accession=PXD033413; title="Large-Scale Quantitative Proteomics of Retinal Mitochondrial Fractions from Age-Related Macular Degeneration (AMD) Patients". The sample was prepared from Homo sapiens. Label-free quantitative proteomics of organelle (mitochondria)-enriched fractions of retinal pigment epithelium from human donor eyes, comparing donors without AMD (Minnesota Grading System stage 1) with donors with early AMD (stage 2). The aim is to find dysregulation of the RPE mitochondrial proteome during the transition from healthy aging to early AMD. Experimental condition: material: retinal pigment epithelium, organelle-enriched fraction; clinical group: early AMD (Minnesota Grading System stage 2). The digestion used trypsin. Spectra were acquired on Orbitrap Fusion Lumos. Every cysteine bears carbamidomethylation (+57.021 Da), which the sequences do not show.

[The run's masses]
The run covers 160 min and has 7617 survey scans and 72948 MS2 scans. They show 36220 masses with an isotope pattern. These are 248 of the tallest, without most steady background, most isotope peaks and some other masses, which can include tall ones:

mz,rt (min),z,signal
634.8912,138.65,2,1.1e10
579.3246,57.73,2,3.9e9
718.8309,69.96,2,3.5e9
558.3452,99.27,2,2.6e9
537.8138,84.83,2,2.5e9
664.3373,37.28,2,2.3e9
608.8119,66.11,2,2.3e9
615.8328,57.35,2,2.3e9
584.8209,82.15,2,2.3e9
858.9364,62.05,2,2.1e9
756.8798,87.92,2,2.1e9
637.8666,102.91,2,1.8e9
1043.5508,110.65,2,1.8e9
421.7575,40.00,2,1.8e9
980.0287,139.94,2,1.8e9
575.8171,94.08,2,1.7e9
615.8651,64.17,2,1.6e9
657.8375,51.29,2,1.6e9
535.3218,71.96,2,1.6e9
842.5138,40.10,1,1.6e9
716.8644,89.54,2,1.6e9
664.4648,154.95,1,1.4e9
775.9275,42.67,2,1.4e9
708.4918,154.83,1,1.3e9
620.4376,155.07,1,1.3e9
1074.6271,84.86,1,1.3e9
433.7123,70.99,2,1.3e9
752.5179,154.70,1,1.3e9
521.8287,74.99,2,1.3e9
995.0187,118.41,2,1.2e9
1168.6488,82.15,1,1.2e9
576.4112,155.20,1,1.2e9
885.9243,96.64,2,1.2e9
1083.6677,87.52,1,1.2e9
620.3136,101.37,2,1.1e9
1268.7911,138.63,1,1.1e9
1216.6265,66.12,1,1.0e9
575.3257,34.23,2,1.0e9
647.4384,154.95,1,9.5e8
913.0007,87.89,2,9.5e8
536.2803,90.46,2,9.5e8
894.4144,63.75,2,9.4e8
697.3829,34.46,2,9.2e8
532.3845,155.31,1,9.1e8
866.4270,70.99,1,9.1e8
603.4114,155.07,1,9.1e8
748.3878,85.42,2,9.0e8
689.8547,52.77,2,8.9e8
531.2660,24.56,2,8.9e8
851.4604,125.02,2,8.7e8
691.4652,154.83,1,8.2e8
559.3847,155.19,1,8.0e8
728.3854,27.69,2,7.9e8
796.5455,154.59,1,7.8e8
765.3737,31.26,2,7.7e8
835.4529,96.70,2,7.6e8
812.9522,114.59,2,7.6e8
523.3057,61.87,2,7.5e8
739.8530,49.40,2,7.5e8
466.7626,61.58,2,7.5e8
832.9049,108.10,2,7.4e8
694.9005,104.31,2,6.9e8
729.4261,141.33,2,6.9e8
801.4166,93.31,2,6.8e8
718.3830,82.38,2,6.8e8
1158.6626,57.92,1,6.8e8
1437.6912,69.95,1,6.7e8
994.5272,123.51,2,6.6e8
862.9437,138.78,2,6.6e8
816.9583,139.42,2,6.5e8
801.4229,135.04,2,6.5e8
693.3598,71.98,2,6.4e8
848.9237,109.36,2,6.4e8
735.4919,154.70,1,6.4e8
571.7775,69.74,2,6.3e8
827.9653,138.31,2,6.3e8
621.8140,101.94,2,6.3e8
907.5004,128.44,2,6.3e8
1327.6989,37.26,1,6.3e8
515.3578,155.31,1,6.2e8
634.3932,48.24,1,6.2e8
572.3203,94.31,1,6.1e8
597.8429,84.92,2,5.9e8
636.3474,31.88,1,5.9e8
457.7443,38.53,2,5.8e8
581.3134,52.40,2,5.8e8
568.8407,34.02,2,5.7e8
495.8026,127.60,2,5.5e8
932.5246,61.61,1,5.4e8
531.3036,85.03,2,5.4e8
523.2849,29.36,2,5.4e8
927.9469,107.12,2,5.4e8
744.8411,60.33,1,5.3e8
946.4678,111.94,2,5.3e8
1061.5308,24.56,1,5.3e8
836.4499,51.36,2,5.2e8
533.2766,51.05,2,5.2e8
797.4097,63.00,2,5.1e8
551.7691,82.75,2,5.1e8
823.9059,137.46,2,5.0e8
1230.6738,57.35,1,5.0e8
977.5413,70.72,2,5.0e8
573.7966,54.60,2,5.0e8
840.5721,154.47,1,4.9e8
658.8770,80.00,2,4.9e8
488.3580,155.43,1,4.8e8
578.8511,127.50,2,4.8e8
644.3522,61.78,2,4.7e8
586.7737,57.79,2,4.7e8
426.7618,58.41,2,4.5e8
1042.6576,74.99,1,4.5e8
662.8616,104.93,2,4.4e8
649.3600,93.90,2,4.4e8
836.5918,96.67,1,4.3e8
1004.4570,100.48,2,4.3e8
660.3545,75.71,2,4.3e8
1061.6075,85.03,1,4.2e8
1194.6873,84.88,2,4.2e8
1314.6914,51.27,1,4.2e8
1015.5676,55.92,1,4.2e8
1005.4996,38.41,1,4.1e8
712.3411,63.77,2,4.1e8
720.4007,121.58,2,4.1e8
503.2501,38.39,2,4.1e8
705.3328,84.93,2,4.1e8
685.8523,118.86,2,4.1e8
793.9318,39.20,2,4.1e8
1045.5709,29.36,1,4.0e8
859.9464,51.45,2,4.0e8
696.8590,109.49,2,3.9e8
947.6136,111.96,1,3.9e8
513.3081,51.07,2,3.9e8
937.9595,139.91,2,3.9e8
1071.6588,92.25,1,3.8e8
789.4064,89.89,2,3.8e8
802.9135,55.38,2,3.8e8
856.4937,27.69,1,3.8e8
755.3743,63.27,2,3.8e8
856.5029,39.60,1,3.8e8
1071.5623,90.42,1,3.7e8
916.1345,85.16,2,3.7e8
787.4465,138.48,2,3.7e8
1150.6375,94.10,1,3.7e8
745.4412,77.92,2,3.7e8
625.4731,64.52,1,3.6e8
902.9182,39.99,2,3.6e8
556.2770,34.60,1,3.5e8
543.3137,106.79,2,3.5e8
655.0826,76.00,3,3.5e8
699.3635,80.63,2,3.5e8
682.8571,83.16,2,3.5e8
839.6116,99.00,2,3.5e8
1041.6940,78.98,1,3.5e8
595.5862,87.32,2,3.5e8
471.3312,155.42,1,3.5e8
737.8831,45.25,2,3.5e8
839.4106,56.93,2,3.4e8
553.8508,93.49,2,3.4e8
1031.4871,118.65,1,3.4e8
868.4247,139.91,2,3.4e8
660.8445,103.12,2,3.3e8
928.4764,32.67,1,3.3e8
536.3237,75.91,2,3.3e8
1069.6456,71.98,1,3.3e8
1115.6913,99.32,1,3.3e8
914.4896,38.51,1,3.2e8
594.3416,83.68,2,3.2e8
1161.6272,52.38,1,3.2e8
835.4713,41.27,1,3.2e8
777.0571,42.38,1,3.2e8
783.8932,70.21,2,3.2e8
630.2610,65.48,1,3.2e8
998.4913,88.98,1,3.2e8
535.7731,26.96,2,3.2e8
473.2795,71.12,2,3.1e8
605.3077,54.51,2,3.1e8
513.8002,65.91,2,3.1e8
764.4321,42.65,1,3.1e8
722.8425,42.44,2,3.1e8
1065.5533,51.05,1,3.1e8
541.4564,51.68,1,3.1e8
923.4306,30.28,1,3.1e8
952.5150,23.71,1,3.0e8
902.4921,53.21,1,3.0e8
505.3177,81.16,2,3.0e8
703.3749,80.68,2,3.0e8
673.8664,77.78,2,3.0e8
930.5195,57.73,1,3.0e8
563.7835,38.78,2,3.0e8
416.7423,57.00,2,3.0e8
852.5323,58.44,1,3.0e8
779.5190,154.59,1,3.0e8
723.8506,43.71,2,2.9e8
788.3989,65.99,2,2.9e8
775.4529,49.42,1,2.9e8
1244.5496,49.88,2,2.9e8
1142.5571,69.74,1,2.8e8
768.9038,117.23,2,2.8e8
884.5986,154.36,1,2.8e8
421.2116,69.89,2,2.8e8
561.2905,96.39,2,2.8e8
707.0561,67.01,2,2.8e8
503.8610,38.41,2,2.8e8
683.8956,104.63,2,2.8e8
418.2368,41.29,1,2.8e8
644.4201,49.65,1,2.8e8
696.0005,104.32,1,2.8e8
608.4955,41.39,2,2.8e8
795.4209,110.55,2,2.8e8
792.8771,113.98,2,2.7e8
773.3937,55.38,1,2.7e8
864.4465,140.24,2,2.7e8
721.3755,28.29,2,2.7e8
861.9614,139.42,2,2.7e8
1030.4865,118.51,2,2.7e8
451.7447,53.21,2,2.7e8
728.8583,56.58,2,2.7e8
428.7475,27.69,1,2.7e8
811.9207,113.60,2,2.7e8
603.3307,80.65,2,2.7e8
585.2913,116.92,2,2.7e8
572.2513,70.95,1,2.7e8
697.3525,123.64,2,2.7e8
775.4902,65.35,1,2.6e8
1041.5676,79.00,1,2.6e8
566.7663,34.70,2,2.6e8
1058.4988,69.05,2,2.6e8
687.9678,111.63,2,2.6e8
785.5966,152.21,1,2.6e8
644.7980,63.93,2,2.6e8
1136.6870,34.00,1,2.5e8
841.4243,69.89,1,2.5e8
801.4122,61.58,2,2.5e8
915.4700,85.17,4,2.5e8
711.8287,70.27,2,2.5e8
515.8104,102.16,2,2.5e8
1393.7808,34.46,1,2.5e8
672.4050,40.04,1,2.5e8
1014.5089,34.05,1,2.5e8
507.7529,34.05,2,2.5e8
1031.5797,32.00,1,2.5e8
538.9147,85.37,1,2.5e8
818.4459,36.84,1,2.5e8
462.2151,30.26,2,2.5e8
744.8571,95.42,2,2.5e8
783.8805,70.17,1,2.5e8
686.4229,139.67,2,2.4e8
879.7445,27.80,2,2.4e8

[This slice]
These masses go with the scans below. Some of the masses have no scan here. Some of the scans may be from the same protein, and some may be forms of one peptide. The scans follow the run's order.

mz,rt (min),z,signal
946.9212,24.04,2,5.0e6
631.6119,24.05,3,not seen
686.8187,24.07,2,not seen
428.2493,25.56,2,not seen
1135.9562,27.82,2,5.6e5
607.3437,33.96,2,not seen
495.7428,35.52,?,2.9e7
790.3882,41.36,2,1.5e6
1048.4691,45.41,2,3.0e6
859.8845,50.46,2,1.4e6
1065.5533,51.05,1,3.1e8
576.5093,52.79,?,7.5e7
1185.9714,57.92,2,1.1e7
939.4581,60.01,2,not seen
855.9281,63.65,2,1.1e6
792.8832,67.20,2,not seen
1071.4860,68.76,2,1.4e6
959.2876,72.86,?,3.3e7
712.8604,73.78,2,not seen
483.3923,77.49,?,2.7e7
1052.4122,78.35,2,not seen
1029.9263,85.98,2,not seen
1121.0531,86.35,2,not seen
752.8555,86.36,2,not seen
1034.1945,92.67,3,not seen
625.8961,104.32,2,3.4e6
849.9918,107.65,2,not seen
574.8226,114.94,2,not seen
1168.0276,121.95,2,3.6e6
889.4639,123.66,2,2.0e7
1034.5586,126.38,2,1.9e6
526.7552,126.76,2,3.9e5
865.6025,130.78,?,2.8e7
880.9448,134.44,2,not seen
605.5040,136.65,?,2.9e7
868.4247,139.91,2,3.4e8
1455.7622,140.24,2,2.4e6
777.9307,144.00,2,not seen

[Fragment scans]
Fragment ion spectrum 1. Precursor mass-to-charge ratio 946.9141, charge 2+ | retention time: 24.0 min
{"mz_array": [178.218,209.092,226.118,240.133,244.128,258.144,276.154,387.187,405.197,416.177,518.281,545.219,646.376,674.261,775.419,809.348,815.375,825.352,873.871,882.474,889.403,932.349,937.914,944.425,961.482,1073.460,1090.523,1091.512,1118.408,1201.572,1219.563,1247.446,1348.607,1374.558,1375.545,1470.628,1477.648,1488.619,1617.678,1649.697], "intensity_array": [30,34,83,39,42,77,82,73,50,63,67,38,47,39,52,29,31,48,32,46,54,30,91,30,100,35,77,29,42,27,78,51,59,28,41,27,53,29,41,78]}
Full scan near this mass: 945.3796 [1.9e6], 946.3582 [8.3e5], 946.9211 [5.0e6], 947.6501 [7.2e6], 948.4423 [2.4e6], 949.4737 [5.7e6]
Likeliest peptide: DKGDEEEEGEEKLEEK, very strong
Identified fragments: 226.12: b2-H2O, 244.13: b2, 258.14: y2-H2O, 276.15: y2, 387.19: y3-H2O, 405.20: y3, 416.18: b4, 518.28: y4, 545.22: b5, 646.38: y5, 674.26: b6, 775.42: y6, 825.35: y14++, 889.40: y15++, 932.35: b8, 937.91: p-H2O++, 961.48: y8, 1090.52: y9, 1118.41: b10, 1219.56: y10, 1247.45: b11, 1348.61: y11, 1375.55: b12, 1470.63: b13-H2O, 1477.65: y12, 1488.62: b13, 1617.68: b14, 1649.70: y14

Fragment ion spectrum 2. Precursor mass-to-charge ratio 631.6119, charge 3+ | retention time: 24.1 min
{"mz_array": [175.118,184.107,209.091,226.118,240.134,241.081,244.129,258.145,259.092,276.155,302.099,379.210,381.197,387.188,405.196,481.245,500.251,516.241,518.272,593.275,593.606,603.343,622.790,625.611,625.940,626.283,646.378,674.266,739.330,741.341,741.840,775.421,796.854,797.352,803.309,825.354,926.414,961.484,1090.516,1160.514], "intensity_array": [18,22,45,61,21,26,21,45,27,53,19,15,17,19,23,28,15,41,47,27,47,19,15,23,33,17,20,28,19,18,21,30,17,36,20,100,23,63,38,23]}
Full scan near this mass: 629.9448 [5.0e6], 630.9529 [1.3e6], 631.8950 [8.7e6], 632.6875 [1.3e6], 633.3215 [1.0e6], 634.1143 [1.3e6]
Same neutral mass as scan 1, in a different charge state and at about the same time. Recurring here: that scan's b6, y2, y3, y5, y6, y8, y9 and y14++.
Likeliest peptide: DKGDEEEEGEEKLEEK, very strong
Identified fragments: 226.12: b2-H2O, 241.08: internal-EE-H2O, 244.13: b2, 258.15: y2-H2O, 259.09: internal-EE, 276.16: y2, 302.10: internal-GDE, 379.21: y6-H2O++, 387.19: y3-H2O, 405.20: y3, 481.25: y8++, 593.28: y15+++, 593.61: y15+++ 13C, 625.61: p-H2O+++, 625.94: p-NH3+++, 646.38: y5, 674.27: b6, 739.33: y12++, 775.42: y6, 796.85: y13++, 803.31: b7, 825.35: y14++, 961.48: y8, 1090.52: y9

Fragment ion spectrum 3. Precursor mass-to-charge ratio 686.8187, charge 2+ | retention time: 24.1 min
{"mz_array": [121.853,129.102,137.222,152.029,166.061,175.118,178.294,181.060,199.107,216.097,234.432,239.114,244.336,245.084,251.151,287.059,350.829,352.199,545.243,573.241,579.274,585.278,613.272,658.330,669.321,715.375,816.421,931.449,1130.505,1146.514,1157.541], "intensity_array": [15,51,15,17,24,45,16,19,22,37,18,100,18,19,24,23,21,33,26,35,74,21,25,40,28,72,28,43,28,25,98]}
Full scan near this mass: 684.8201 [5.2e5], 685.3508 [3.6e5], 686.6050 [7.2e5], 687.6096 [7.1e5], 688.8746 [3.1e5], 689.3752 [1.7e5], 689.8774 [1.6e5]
Likeliest peptide: SQPEDTPENTVR, strong
Identified fragments: 175.12: y1, 216.10: b2, 579.27: y10++, 715.38: y6, 816.42: y7, 931.45: y8, 1157.54: y10

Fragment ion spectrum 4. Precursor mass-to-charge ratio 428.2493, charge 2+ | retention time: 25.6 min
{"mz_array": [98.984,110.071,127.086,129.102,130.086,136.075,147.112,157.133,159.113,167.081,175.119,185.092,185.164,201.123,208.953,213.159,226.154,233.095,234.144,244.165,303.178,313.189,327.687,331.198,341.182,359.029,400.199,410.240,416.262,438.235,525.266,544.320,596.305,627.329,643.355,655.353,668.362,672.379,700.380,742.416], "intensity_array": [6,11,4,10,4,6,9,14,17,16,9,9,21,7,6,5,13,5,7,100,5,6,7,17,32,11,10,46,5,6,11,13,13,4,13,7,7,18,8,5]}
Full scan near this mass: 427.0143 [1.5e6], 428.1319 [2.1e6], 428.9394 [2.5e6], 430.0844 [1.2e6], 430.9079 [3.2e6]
Likeliest peptide: unassigned

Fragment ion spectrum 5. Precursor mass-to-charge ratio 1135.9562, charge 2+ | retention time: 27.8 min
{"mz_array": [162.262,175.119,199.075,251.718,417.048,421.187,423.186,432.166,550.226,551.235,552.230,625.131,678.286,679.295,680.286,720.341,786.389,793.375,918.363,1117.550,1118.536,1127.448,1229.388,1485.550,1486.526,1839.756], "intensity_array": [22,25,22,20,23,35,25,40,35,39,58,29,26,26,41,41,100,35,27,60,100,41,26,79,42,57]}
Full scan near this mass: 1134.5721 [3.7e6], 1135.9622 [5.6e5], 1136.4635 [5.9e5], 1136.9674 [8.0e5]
Likeliest peptide: CRDPHHDYCEDWPEAQR, strong
Identified fragments: 175.12: y1, 432.17: b3, 786.39: y6, 918.36: b7, 1127.45: p-NH3++, 1839.76: y14

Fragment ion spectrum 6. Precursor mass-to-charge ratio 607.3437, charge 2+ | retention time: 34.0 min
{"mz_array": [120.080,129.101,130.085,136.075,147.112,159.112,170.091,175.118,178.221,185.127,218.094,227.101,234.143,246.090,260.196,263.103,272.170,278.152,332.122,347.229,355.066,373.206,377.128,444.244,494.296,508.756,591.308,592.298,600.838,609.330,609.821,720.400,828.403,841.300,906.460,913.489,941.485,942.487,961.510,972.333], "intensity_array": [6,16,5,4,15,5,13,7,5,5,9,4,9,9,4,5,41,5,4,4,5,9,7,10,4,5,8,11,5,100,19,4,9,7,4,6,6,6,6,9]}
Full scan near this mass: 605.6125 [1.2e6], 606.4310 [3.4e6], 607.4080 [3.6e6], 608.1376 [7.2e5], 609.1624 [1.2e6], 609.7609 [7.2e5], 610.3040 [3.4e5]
Likeliest peptide: KSLDIYSFIK, strong
Identified fragments: 120.08: immonium F, 129.10: y1-H2O, 130.09: y1-NH3, 136.08: immonium Y, 147.11: y1, 260.20: y2, 444.24: b4, 494.30: y4

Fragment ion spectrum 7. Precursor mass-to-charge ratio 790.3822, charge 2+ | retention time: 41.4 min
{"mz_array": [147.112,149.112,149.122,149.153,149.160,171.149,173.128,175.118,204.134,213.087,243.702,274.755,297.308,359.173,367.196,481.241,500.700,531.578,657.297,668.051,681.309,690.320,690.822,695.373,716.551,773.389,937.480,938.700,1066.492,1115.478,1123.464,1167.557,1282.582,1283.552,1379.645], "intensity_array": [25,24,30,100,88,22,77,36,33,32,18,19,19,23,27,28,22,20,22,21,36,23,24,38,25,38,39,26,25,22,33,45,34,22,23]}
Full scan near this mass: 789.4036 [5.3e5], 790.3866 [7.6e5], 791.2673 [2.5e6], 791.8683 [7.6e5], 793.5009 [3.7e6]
Likeliest peptide: SIPDTENQTLNYGK, very strong
Identified fragments: 147.11: y1, 173.13: a2, 204.13: y2, 367.20: y3, 481.24: y4, 681.31: y12-H2O++, 690.32: y12++, 690.82: y12++ 13C, 695.37: y6, 937.48: y8, 1167.56: y10, 1282.58: y11, 1379.65: y12

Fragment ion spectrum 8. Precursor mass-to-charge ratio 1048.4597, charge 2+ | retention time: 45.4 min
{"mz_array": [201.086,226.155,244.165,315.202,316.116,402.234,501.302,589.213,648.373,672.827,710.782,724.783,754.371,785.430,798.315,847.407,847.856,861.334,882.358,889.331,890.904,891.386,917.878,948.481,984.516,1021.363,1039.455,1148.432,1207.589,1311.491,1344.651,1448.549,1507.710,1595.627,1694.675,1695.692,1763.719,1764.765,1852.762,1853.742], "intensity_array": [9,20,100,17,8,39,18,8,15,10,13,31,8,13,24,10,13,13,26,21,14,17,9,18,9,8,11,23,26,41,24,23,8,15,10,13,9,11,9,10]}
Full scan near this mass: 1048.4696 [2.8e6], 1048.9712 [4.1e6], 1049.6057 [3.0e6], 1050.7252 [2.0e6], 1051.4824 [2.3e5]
Likeliest peptide: AEDSGEYHCVYHFVSAPK, very strong
Identified fragments: 201.09: b2, 226.16: y2-H2O, 244.17: y2, 315.20: y3, 316.12: b3, 402.23: y4, 501.30: y5, 589.21: b6, 648.37: y6, 672.83: y11++, 724.78: b12++, 754.37: y12++, 785.43: y7, 798.32: b13++, 847.41: y14++, 847.86: b14++, 861.33: a8, 882.36: b15-H2O++, 889.33: b8, 890.90: y15++, 917.88: b16-H2O++, 948.48: y8, 1039.46: p-H2O++, 1148.43: b10, 1207.59: y10, 1311.49: b11, 1344.65: y11, 1448.55: b12, 1507.71: y12, 1595.63: b13, 1694.68: b14, 1695.69: b14 13C, 1763.72: b15-H2O, 1852.76: b16

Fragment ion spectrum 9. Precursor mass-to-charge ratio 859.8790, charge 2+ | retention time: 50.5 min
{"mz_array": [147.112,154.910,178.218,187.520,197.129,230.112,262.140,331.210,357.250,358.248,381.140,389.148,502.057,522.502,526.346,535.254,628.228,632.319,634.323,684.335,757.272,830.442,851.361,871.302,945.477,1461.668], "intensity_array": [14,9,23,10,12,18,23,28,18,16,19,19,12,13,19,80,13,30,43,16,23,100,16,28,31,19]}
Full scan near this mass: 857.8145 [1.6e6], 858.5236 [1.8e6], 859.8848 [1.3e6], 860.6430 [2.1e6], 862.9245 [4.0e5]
Likeliest peptide: QEGTDNEDPVVCLDK, very strong
Identified fragments: 147.11: y1, 197.13: internal-PV, 230.11: a2, 262.14: y2, 389.15: internal-CLD, 535.25: y4, 628.23: b6-NH3, 634.32: y5, 684.34: internal-PVVCLD, 757.27: b7-NH3, 830.44: y7, 851.36: p-NH3++, 871.30: b8-H2O, 945.48: y8, 1461.67: y13

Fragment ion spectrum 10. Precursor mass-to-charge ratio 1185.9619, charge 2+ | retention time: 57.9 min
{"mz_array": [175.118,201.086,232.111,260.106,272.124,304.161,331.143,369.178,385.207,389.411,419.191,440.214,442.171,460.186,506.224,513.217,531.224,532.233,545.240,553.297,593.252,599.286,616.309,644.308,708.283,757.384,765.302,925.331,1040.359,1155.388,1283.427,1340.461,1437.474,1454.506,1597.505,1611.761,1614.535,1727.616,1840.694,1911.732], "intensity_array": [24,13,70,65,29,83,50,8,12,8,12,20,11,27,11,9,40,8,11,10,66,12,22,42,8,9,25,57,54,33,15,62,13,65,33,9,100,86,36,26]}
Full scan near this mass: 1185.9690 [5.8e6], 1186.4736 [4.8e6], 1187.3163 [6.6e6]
Likeliest peptide: CVAEALLCNGQDDCGDSSDER, very strong
Identified fragments: 175.12: y1, 201.09: internal-AE, 232.11: a2, 260.11: b2, 272.12: internal-AEA, 304.16: y2, 331.14: b3, 385.21: internal-AEAL, 419.19: y3, 442.17: b4-H2O, 460.19: b4, 506.22: y4, 513.22: b5-H2O, 531.22: b5, 593.25: y5, 616.31: a6, 644.31: b6, 708.28: y6, 757.38: b7, 765.30: y7, 925.33: y8, 1040.36: y9, 1155.39: y10, 1283.43: y11, 1340.46: y12, 1437.47: y13-NH3, 1454.51: y13, 1597.51: y14-NH3, 1614.54: y14, 1727.62: y15, 1840.69: y16, 1911.73: y17

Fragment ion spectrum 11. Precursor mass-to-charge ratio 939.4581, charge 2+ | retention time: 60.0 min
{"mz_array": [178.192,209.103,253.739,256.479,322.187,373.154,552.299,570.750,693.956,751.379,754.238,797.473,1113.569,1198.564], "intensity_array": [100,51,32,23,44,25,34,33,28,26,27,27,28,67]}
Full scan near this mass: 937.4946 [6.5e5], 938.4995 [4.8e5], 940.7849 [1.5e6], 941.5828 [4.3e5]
Likeliest peptide: AHLMVQPLGFHAPDCGK, strong
Identified fragments: 209.10: b2, 322.19: b3, 552.30: b5, 1198.56: y11

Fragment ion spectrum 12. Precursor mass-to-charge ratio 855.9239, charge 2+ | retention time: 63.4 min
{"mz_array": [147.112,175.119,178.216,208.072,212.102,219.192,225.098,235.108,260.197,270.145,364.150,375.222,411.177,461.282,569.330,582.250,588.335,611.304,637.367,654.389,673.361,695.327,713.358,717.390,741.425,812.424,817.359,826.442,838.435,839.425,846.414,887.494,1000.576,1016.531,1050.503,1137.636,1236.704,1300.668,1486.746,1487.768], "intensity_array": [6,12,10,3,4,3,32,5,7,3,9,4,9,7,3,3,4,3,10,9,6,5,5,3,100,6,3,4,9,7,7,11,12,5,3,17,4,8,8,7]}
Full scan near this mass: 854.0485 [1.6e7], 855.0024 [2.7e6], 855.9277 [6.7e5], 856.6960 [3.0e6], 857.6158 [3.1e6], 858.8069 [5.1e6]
Likeliest peptide: SHWGNIAVEENVDLK, very strong
Identified fragments: 147.11: y1, 225.10: b2, 260.20: y2, 375.22: y3, 411.18: b3, 582.25: b5, 588.34: y5, 695.33: b6, 717.39: y6, 812.42: y14++, 846.41: y7, 1016.53: y9, 1300.67: y12, 1486.75: y13

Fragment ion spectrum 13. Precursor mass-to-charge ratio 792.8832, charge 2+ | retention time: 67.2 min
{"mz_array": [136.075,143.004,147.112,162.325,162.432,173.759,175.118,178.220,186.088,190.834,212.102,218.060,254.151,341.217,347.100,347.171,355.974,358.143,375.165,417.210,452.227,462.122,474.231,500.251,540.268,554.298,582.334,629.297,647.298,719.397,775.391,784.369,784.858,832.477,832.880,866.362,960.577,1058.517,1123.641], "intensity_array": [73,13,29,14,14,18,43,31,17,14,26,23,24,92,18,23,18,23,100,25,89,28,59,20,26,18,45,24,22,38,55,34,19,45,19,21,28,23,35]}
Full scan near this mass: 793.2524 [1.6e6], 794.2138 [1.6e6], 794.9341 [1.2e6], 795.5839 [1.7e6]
Likeliest peptide: CGEDYKLHFIFR, very strong
Identified fragments: 136.08: immonium Y, 175.12: y1, 218.06: b2, 347.10: b3, 462.12: b4, 582.33: y4, 719.40: y5, 784.37: p-NH3++, 832.48: y6, 866.36: b7, 960.58: y7, 1123.64: y8

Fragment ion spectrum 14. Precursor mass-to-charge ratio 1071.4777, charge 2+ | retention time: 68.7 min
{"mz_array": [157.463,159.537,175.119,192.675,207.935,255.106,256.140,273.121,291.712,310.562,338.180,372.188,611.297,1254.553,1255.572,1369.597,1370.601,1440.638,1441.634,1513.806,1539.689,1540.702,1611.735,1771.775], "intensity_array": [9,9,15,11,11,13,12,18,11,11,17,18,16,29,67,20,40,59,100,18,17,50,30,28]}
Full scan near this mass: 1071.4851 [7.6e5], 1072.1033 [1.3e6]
Likeliest peptide: GTNVCAVAN(deam)GGCQQLCLYR, strong or GTNVCAVANGGCQ(deam)QLCLYR, very weak
The doubt is over which residue is modified.
Identified fragments under the best match: 175.12: y1, 255.11: b3-H2O, 273.12: b3, 338.18: y2, 372.19: b4, 611.30: y4, 1369.60: y11, 1440.64: y12, 1441.63: y12 13C, 1539.69: y13

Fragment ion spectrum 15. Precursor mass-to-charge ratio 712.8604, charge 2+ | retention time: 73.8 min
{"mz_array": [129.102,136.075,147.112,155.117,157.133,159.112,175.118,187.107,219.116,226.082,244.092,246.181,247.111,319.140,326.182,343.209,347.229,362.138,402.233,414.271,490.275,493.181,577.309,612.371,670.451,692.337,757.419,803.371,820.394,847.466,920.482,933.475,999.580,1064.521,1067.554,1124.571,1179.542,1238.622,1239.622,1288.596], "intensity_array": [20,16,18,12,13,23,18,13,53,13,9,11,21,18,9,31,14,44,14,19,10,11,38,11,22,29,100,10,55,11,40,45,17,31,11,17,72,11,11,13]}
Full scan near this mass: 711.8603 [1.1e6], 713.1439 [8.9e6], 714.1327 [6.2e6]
Likeliest peptide: SVNGFYPGSIEVR, very strong
Identified fragments: 136.08: immonium Y, 159.11: a2, 175.12: y1, 187.11: b2, 319.14: internal-NGF, 757.42: y7, 920.48: y8, 1067.55: y9, 1124.57: y10, 1238.62: y11, 1239.62: y11 13C

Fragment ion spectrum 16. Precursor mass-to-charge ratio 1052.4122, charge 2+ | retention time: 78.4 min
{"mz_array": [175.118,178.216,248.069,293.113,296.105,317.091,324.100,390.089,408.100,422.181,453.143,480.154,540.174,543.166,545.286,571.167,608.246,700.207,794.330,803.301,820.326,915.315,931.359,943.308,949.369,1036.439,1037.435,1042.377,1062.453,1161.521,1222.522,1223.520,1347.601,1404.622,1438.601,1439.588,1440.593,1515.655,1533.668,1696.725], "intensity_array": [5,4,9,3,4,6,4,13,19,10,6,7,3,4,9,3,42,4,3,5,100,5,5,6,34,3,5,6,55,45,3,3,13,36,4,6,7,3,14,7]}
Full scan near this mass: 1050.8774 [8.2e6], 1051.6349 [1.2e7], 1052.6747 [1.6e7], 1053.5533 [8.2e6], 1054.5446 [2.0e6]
Likeliest peptide: CSCYEGWVLEPDGESCR, very strong
Identified fragments: 175.12: y1, 248.07: b2, 293.11: internal-YE, 296.11: internal-CY-CO, 324.10: internal-CY, 390.09: b3-H2O, 408.10: b3, 422.18: y3, 453.14: internal-CYE, 540.17: internal-SCYE, 543.17: a4, 571.17: b4, 608.25: y5, 700.21: b5, 803.30: y7-NH3, 820.33: y7, 915.32: a7, 931.36: y8-H2O, 943.31: b7, 949.37: y8, 1042.38: b8, 1062.45: y9, 1161.52: y10, 1347.60: y11, 1404.62: y12, 1515.66: y13-H2O, 1533.67: y13, 1696.73: y14

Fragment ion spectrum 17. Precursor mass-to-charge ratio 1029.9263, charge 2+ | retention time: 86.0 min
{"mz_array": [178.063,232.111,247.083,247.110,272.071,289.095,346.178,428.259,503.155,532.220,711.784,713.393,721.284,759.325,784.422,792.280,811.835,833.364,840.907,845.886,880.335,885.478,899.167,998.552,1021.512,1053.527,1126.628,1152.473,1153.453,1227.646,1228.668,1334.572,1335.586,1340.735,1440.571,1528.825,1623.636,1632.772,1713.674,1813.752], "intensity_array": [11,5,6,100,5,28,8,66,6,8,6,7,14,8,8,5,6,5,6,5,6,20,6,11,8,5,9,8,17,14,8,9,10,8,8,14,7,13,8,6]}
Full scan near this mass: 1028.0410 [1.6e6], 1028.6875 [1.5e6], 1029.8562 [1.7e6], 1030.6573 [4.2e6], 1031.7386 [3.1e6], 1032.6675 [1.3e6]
Likeliest peptide: CQPNEHNCLGTELCVPM, strong
Identified fragments: 247.11: y2, 272.07: b2-NH3, 289.10: b2, 346.18: y3, 711.78: b12-H2O++, 880.34: b7, 1153.45: b9, 1440.57: b12, 1713.67: b14

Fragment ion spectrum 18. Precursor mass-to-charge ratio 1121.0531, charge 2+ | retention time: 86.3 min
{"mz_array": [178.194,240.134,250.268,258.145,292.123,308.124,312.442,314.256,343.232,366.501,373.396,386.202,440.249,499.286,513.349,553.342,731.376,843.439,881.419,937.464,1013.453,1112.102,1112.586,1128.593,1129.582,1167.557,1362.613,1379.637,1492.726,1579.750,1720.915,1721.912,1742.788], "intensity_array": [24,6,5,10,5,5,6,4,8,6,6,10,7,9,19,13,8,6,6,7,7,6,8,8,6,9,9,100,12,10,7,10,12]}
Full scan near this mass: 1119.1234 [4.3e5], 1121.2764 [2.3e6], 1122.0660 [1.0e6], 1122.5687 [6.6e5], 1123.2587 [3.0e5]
Compared with scan 7, this peptide measures about 661.34 Da heavier. The peaks in common include scan 7's y8, y10 and y12.
Likeliest peptide: ISGLQYSIPDTENQTLNYGK, strong
Identified fragments: 240.13: b3-H2O, 258.15: b3, 386.20: internal-SGLQ, 499.29: b5, 731.38: b7-H2O, 937.46: y8, 1167.56: y10, 1362.61: y12-NH3, 1379.64: y12, 1492.73: y13, 1579.75: y14, 1742.79: y15

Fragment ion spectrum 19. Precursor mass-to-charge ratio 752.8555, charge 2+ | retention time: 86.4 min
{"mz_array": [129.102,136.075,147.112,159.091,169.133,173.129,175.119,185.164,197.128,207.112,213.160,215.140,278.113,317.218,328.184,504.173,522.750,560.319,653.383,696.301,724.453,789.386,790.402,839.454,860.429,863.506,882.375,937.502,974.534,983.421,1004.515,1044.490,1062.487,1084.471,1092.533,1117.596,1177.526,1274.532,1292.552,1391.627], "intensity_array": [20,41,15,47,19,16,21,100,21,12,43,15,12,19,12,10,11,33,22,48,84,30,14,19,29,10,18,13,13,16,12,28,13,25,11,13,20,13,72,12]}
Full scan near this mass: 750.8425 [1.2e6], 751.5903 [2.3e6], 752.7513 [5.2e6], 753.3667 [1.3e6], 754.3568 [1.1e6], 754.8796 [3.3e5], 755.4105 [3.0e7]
Likeliest peptide: IVDDW(ox)ANDGWGLK, strong
Identified fragments: 129.10: y1-H2O, 147.11: y1, 159.09: immonium W, 185.16: a2, 213.16: b2, 317.22: y3, 328.18: b3, 504.17: internal-DDW(ox)A, 522.75: y9-H2O++, 560.32: y5, 789.39: y7, 860.43: y8, 1044.49: y9-H2O, 1062.49: y9, 1177.53: y10, 1274.53: y11-H2O, 1292.55: y11, 1391.63: y12

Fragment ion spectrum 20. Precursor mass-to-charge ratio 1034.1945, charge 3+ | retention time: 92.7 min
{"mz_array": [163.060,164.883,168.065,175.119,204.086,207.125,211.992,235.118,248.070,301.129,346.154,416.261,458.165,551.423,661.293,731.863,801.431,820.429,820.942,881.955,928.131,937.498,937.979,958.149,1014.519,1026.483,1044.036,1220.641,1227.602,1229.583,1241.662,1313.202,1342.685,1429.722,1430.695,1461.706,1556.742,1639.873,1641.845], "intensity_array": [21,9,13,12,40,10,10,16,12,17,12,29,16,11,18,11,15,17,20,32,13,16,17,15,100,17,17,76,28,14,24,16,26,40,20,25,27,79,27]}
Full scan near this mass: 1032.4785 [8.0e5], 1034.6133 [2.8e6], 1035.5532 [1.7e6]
Likeliest peptide: LDSCGKPGELGLPHPLSTGGLPVASEDGALR, strong
Identified fragments: 175.12: y1, 207.13: internal-PH-CO, 235.12: internal-PH, 248.07: internal-SC, 346.15: internal-CGK, 416.26: y4, 458.17: b4-H2O, 661.29: b6, 820.43: y17++, 937.50: y19++, 1014.52: y10, 1044.04: b21++, 1220.64: y25++, 1227.60: b12, 1241.66: y13, 1313.20: y27++, 1342.69: y14, 1429.72: y15, 1461.71: b14, 1639.87: y17

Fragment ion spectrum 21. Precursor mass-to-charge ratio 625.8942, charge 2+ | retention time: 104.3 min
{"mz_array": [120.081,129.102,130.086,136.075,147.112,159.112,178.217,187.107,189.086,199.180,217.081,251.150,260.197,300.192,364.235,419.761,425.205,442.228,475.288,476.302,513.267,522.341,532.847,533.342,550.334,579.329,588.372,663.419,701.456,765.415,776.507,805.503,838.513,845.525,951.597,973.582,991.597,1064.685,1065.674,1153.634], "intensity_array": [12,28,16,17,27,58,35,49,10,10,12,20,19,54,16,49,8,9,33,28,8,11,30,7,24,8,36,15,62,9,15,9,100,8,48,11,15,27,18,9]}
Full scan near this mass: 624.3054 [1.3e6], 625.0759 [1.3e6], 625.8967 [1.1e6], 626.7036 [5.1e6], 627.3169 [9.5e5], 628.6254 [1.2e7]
Likeliest peptide: SVILHLLSQLK, very strong
Identified fragments: 129.10: y1-H2O, 130.09: y1-NH3, 147.11: y1, 159.11: a2, 187.11: b2, 251.15: internal-LH, 260.20: y2, 300.19: b3, 364.24: internal-ILH, 419.76: y7++, 475.29: y4, 476.30: y8++, 522.34: a5, 532.85: y9++, 550.33: b5, 588.37: y5, 663.42: b6, 701.46: y6, 776.51: b7, 838.51: y7, 845.53: b8-H2O, 951.60: y8, 973.58: b9-H2O, 991.60: b9, 1064.69: y9

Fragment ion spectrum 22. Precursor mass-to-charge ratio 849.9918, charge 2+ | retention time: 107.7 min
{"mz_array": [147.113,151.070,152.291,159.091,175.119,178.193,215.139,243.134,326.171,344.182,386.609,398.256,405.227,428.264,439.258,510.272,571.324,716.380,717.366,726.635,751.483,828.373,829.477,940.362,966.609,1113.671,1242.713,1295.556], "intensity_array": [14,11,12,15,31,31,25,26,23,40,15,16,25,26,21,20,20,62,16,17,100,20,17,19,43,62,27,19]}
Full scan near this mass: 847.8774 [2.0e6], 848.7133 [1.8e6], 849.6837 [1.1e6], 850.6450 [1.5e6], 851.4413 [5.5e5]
Likeliest peptide: ELTIEFSKPLLPVGR, very strong
Identified fragments: 175.12: y1, 215.14: a2, 243.13: b2, 326.17: b3-H2O, 344.18: b3, 428.26: y4, 439.26: b4-H2O, 751.48: y7, 966.61: y9, 1113.67: y10, 1242.71: y11

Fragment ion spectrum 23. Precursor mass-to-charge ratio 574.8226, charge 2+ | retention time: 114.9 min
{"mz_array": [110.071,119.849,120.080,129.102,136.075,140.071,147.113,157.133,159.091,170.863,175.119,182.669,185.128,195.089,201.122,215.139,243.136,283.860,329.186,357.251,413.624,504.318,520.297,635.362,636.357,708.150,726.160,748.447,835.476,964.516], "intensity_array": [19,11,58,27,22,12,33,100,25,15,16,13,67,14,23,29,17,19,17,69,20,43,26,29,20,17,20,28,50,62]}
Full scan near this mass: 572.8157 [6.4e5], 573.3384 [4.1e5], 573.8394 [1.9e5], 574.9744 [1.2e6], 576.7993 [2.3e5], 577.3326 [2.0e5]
Likeliest peptide: ALESLMFPLK, very strong
Identified fragments: 120.08: immonium F, 129.10: y1-H2O, 147.11: y1, 157.13: a2, 185.13: b2, 201.12: internal-SL, 215.14: internal-LE-CO, 243.14: internal-LE, 357.25: y3, 504.32: y4, 635.36: y5, 748.45: y6, 835.48: y7, 964.52: y8

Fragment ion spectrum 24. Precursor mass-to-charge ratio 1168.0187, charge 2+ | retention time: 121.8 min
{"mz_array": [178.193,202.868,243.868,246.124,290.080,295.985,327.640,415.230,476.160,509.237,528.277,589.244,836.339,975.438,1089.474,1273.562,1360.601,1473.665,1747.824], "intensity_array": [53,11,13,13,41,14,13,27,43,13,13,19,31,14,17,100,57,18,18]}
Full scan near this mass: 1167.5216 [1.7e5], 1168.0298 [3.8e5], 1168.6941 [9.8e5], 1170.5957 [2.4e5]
Likeliest peptide: CEWLCLLSPSGPVCTCPNGK, strong
Identified fragments: 290.08: b2, 415.23: y4, 476.16: b3, 589.24: b4, 836.34: y7, 975.44: b7, 1089.47: y10, 1273.56: y12, 1360.60: y13, 1473.67: y14

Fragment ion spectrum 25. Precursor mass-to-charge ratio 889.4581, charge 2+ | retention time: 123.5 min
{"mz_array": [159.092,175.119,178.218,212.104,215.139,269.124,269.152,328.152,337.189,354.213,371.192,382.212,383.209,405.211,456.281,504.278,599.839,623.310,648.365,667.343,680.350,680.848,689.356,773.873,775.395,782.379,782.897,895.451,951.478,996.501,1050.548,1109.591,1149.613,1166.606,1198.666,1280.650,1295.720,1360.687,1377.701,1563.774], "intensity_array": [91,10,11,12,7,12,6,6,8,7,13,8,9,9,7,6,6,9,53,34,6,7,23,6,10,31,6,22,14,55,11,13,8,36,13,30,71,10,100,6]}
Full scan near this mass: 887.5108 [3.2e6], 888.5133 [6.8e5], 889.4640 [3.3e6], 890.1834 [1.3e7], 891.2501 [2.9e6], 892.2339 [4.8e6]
Likeliest peptide: ITWPNGLTLDYVTER, very strong
Identified fragments: 159.09: immonium W, 175.12: y1, 212.10: internal-PN, 215.14: b2, 269.12: internal-PNG, 383.21: b3-H2O, 405.21: y3, 504.28: y4, 667.34: y5, 680.35: y12-H2O++, 680.85: y12-NH3++, 689.36: y12++, 773.87: y13-NH3++, 895.45: y7, 996.50: y8, 1109.59: y9, 1166.61: y10, 1280.65: y11, 1360.69: y12-NH3, 1377.70: y12, 1563.77: y13

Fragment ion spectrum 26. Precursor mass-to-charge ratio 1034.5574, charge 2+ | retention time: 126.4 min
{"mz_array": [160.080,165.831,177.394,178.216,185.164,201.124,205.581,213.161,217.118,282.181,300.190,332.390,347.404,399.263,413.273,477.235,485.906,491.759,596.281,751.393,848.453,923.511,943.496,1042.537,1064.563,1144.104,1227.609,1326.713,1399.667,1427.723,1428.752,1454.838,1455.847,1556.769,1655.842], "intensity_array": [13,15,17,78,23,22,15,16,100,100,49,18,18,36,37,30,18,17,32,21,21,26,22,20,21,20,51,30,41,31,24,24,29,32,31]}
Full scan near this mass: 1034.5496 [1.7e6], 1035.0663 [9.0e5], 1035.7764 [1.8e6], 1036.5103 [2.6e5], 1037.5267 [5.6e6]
Likeliest peptide: ISVIVETVYTHVLHPYPT, very strong
Identified fragments: 185.16: internal-VI-CO, 201.12: b2, 213.16: internal-VI, 217.12: y2, 282.18: b3-H2O, 300.19: b3, 413.27: b4, 477.24: y4, 596.28: y5-H2O, 1064.56: y9, 1227.61: y10, 1427.72: y12, 1454.84: b13, 1455.85: b13 13C, 1556.77: y13, 1655.84: y14

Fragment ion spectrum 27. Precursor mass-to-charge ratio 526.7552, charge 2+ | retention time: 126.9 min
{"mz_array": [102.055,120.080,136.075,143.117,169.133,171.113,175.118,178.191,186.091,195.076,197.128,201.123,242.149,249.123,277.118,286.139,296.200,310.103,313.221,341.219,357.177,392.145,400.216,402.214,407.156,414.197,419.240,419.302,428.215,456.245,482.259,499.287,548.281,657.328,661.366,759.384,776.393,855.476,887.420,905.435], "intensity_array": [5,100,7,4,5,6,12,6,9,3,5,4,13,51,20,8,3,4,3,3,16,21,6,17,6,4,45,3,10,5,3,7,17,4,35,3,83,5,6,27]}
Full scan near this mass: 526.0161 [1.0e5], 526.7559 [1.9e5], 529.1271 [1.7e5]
Likeliest peptide: FEDLEPFR, very strong
Identified fragments: 102.06: immonium E, 120.08: immonium F, 175.12: y1, 249.12: a2, 277.12: b2, 392.15: b3, 402.21: y3-NH3, 419.24: y3, 548.28: y4, 661.37: y5, 776.39: y6, 887.42: y7-H2O, 905.44: y7

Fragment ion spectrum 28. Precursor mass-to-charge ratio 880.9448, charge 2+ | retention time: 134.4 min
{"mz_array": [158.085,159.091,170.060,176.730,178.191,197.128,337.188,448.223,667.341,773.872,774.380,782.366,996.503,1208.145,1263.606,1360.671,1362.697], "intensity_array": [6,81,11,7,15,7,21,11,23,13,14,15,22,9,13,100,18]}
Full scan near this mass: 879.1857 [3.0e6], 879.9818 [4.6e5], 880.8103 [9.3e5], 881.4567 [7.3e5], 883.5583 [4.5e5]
Relative to scan 25, the neutral mass is about 17.03 Da lighter. Shared peaks include scan 25's y5 and y8. Moved by the same mass: that scan's y11 to 1263.61, y12 to 1360.67.
Likeliest peptide: ITWPN(-nh3)GLTLDYVTER, moderate
Identified fragments: 159.09: immonium W, 197.13: b2-H2O, 448.22: y7++, 667.34: y5, 773.87: y13++, 774.38: y13++ 13C, 782.37: y6, 996.50: y8, 1263.61: y11, 1360.67: y12

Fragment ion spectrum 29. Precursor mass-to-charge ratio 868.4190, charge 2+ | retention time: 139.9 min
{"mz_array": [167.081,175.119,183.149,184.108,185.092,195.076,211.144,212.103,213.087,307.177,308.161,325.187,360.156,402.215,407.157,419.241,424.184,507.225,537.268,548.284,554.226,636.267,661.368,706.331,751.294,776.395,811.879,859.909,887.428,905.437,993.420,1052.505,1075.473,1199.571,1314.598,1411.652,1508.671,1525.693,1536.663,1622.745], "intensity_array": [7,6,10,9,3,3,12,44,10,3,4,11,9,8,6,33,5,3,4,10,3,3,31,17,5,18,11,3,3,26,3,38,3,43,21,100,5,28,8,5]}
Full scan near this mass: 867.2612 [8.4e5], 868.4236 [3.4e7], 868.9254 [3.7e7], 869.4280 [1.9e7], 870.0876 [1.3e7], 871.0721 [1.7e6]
Compared with scan 27, this peptide measures about 683.33 Da heavier. Shared peaks include scan 27's y1, y3, y4, y5, y6 and y7. Moved by the same mass: that scan's b3 to 1075.47 (b9 here).
Likeliest peptide: IPNPDFFEDLEPFR, very strong
Identified fragments: 175.12: y1, 183.15: a2, 184.11: internal-PN-CO, 185.09: internal-PD-CO, 211.14: b2, 212.10: internal-PN, 213.09: internal-PD, 307.18: b3-H2O, 308.16: b3-NH3, 325.19: b3, 360.16: internal-PDF, 402.22: y3-NH3, 419.24: y3, 424.18: internal-FFE, 507.23: internal-PDFF, 537.27: b5, 548.28: y4, 636.27: internal-PDFFE, 661.37: y5, 706.33: y11++, 751.29: internal-PDFFED, 776.40: y6, 811.88: y13++, 859.91: p-NH3++, 887.43: y7-H2O, 905.44: y7, 1052.51: y8, 1075.47: b9, 1199.57: y9, 1314.60: y10, 1411.65: y11, 1508.67: y12-NH3, 1525.69: y12, 1622.75: y13

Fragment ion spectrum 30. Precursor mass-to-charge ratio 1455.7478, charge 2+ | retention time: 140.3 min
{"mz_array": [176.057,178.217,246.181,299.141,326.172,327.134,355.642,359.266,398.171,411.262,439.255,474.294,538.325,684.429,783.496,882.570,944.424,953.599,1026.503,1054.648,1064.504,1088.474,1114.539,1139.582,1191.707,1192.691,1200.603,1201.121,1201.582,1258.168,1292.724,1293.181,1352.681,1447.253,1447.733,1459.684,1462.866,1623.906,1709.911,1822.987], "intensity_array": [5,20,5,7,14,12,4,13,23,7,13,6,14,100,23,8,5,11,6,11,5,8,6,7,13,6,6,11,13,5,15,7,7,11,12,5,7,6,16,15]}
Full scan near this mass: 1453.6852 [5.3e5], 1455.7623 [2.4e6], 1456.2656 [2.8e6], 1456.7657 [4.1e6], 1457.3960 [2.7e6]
Likeliest peptide: YYALCGFGGVLSCGLTHTAVVPLDLVK, very strong
Identified fragments: 246.18: y2, 299.14: a2, 326.17: internal-PLD, 327.13: b2, 359.27: y3, 398.17: b3, 439.26: internal-PLDL, 474.29: y4, 538.33: internal-PLDLV, 684.43: y6, 783.50: y7, 882.57: y8, 953.60: y9, 1054.65: y10, 1064.50: b20++, 1088.47: b10, 1191.71: y11, 1200.60: y23++, 1201.58: b11, 1447.25: p-NH3++, 1462.87: y14, 1709.91: y16, 1822.99: y17

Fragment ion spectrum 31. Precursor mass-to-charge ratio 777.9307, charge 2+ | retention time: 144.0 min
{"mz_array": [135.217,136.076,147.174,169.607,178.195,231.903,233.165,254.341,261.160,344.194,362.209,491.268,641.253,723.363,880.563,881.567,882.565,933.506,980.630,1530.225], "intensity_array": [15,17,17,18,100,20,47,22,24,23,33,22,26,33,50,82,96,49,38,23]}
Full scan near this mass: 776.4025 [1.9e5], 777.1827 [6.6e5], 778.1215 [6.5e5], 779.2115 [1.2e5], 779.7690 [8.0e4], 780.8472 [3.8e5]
Likeliest peptide: LFTFLPLPEIDHI, strong
Identified fragments: 233.17: a2, 261.16: b2, 344.19: b3-H2O, 362.21: b3, 491.27: b4-H2O, 723.36: y6, 933.51: y8

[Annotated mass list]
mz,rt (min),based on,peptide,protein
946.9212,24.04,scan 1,DKGDEEEEGEEKLEEK,CANX
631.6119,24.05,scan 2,DKGDEEEEGEEKLEEK,CANX
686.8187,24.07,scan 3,SQPEDTPENTVR,KIAA1217
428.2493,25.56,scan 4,unassigned,-
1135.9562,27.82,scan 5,CRDPHHDYCEDWPEAQR,EMC8
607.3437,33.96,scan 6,KSLDIYSFIK,EIF2B3
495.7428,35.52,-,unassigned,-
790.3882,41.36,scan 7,SIPDTENQTLNYGK,KIAA1217
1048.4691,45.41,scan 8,AEDSGEYHCVYHFVSAPK,NPTN
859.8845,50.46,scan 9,QEGTDNEDPVVCLDK,KIAA1217
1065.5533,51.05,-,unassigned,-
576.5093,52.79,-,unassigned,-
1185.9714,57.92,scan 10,CVAEALLCNGQDDCGDSSDER,LRP1
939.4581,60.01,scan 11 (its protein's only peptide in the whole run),AHLMVQPLGFHAPDCGK,BHMT2 (rests on one peptide)
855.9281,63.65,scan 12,SHWGNIAVEENVDLK,RPN1
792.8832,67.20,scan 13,CGEDYKLHFIFR,CANX (or a close relative)
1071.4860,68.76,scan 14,GTNVCAVAN(deam)GGCQQLCLYR (site uncertain),LRP1
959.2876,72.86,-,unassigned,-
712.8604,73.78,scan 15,SVNGFYPGSIEVR,HLA-DRB4 (or a close relative)
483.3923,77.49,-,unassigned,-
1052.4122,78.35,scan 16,CSCYEGWVLEPDGESCR,LRP1
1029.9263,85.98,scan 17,CQPNEHNCLGTELCVPM,LRP1
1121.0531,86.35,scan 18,ISGLQYSIPDTENQTLNYGK,KIAA1217
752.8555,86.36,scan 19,IVDDW(ox)ANDGWGLK,CANX
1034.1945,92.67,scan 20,LDSCGKPGELGLPHPLSTGGLPVASEDGALR,SLC41A3
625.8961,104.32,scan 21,SVILHLLSQLK,OSBPL11
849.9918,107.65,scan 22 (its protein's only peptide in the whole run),ELTIEFSKPLLPVGR,EIF4G3 (rests on one peptide)
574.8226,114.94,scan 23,ALESLMFPLK,SBF2
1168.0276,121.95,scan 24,CEWLCLLSPSGPVCTCPNGK,LRP1
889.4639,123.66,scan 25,ITWPNGLTLDYVTER,LRP1
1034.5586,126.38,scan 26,ISVIVETVYTHVLHPYPT,RPN1
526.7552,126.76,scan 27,FEDLEPFR,CANX
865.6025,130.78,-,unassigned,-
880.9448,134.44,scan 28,ITWPN(-nh3)GLTLDYVTER (uncertain),"LRP1, if the peptide is right"
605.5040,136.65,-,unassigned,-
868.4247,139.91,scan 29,IPNPDFFEDLEPFR,CANX
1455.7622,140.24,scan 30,YYALCGFGGVLSCGLTHTAVVPLDLVK,a variant or close relative of SLC25A3
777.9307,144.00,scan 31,LFTFLPLPEIDHI,YARS2

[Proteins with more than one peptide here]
- Scans 1, 2, 13, 19, 27 and 29: 5 peptides of Calnexin (CANX, P27824). These scans cover residues 194-205, 402-415, 446-458 and 536-551 of its 592 residues. 1 of the peptides could also come from a close relative.
- Scans 3, 7, 9 and 18: 4 peptides of Sickle tail protein homolog (KIAA1217, Q5T5P2). These scans cover residues 1286-1305, 1426-1440 and 1628-1639 of its 1943 residues.
- Scans 10, 14, 16, 17, 24 and 25: 6 peptides of Prolow-density lipoprotein receptor-related protein 1 (LRP1, Q07954). These scans cover residues 72-88, 1246-1262, 2155-2173, 2917-2937, 3188-3202 and 4156-4175 of its 4544 residues. Scan 28 may belong here too.
- Scans 12 and 26: 2 peptides of Dolichyl-diphosphooligosaccharide--protein glycosyltransferase subunit 1 (RPN1, P04843). These scans cover residues 127-144 and 237-251 of its 607 residues.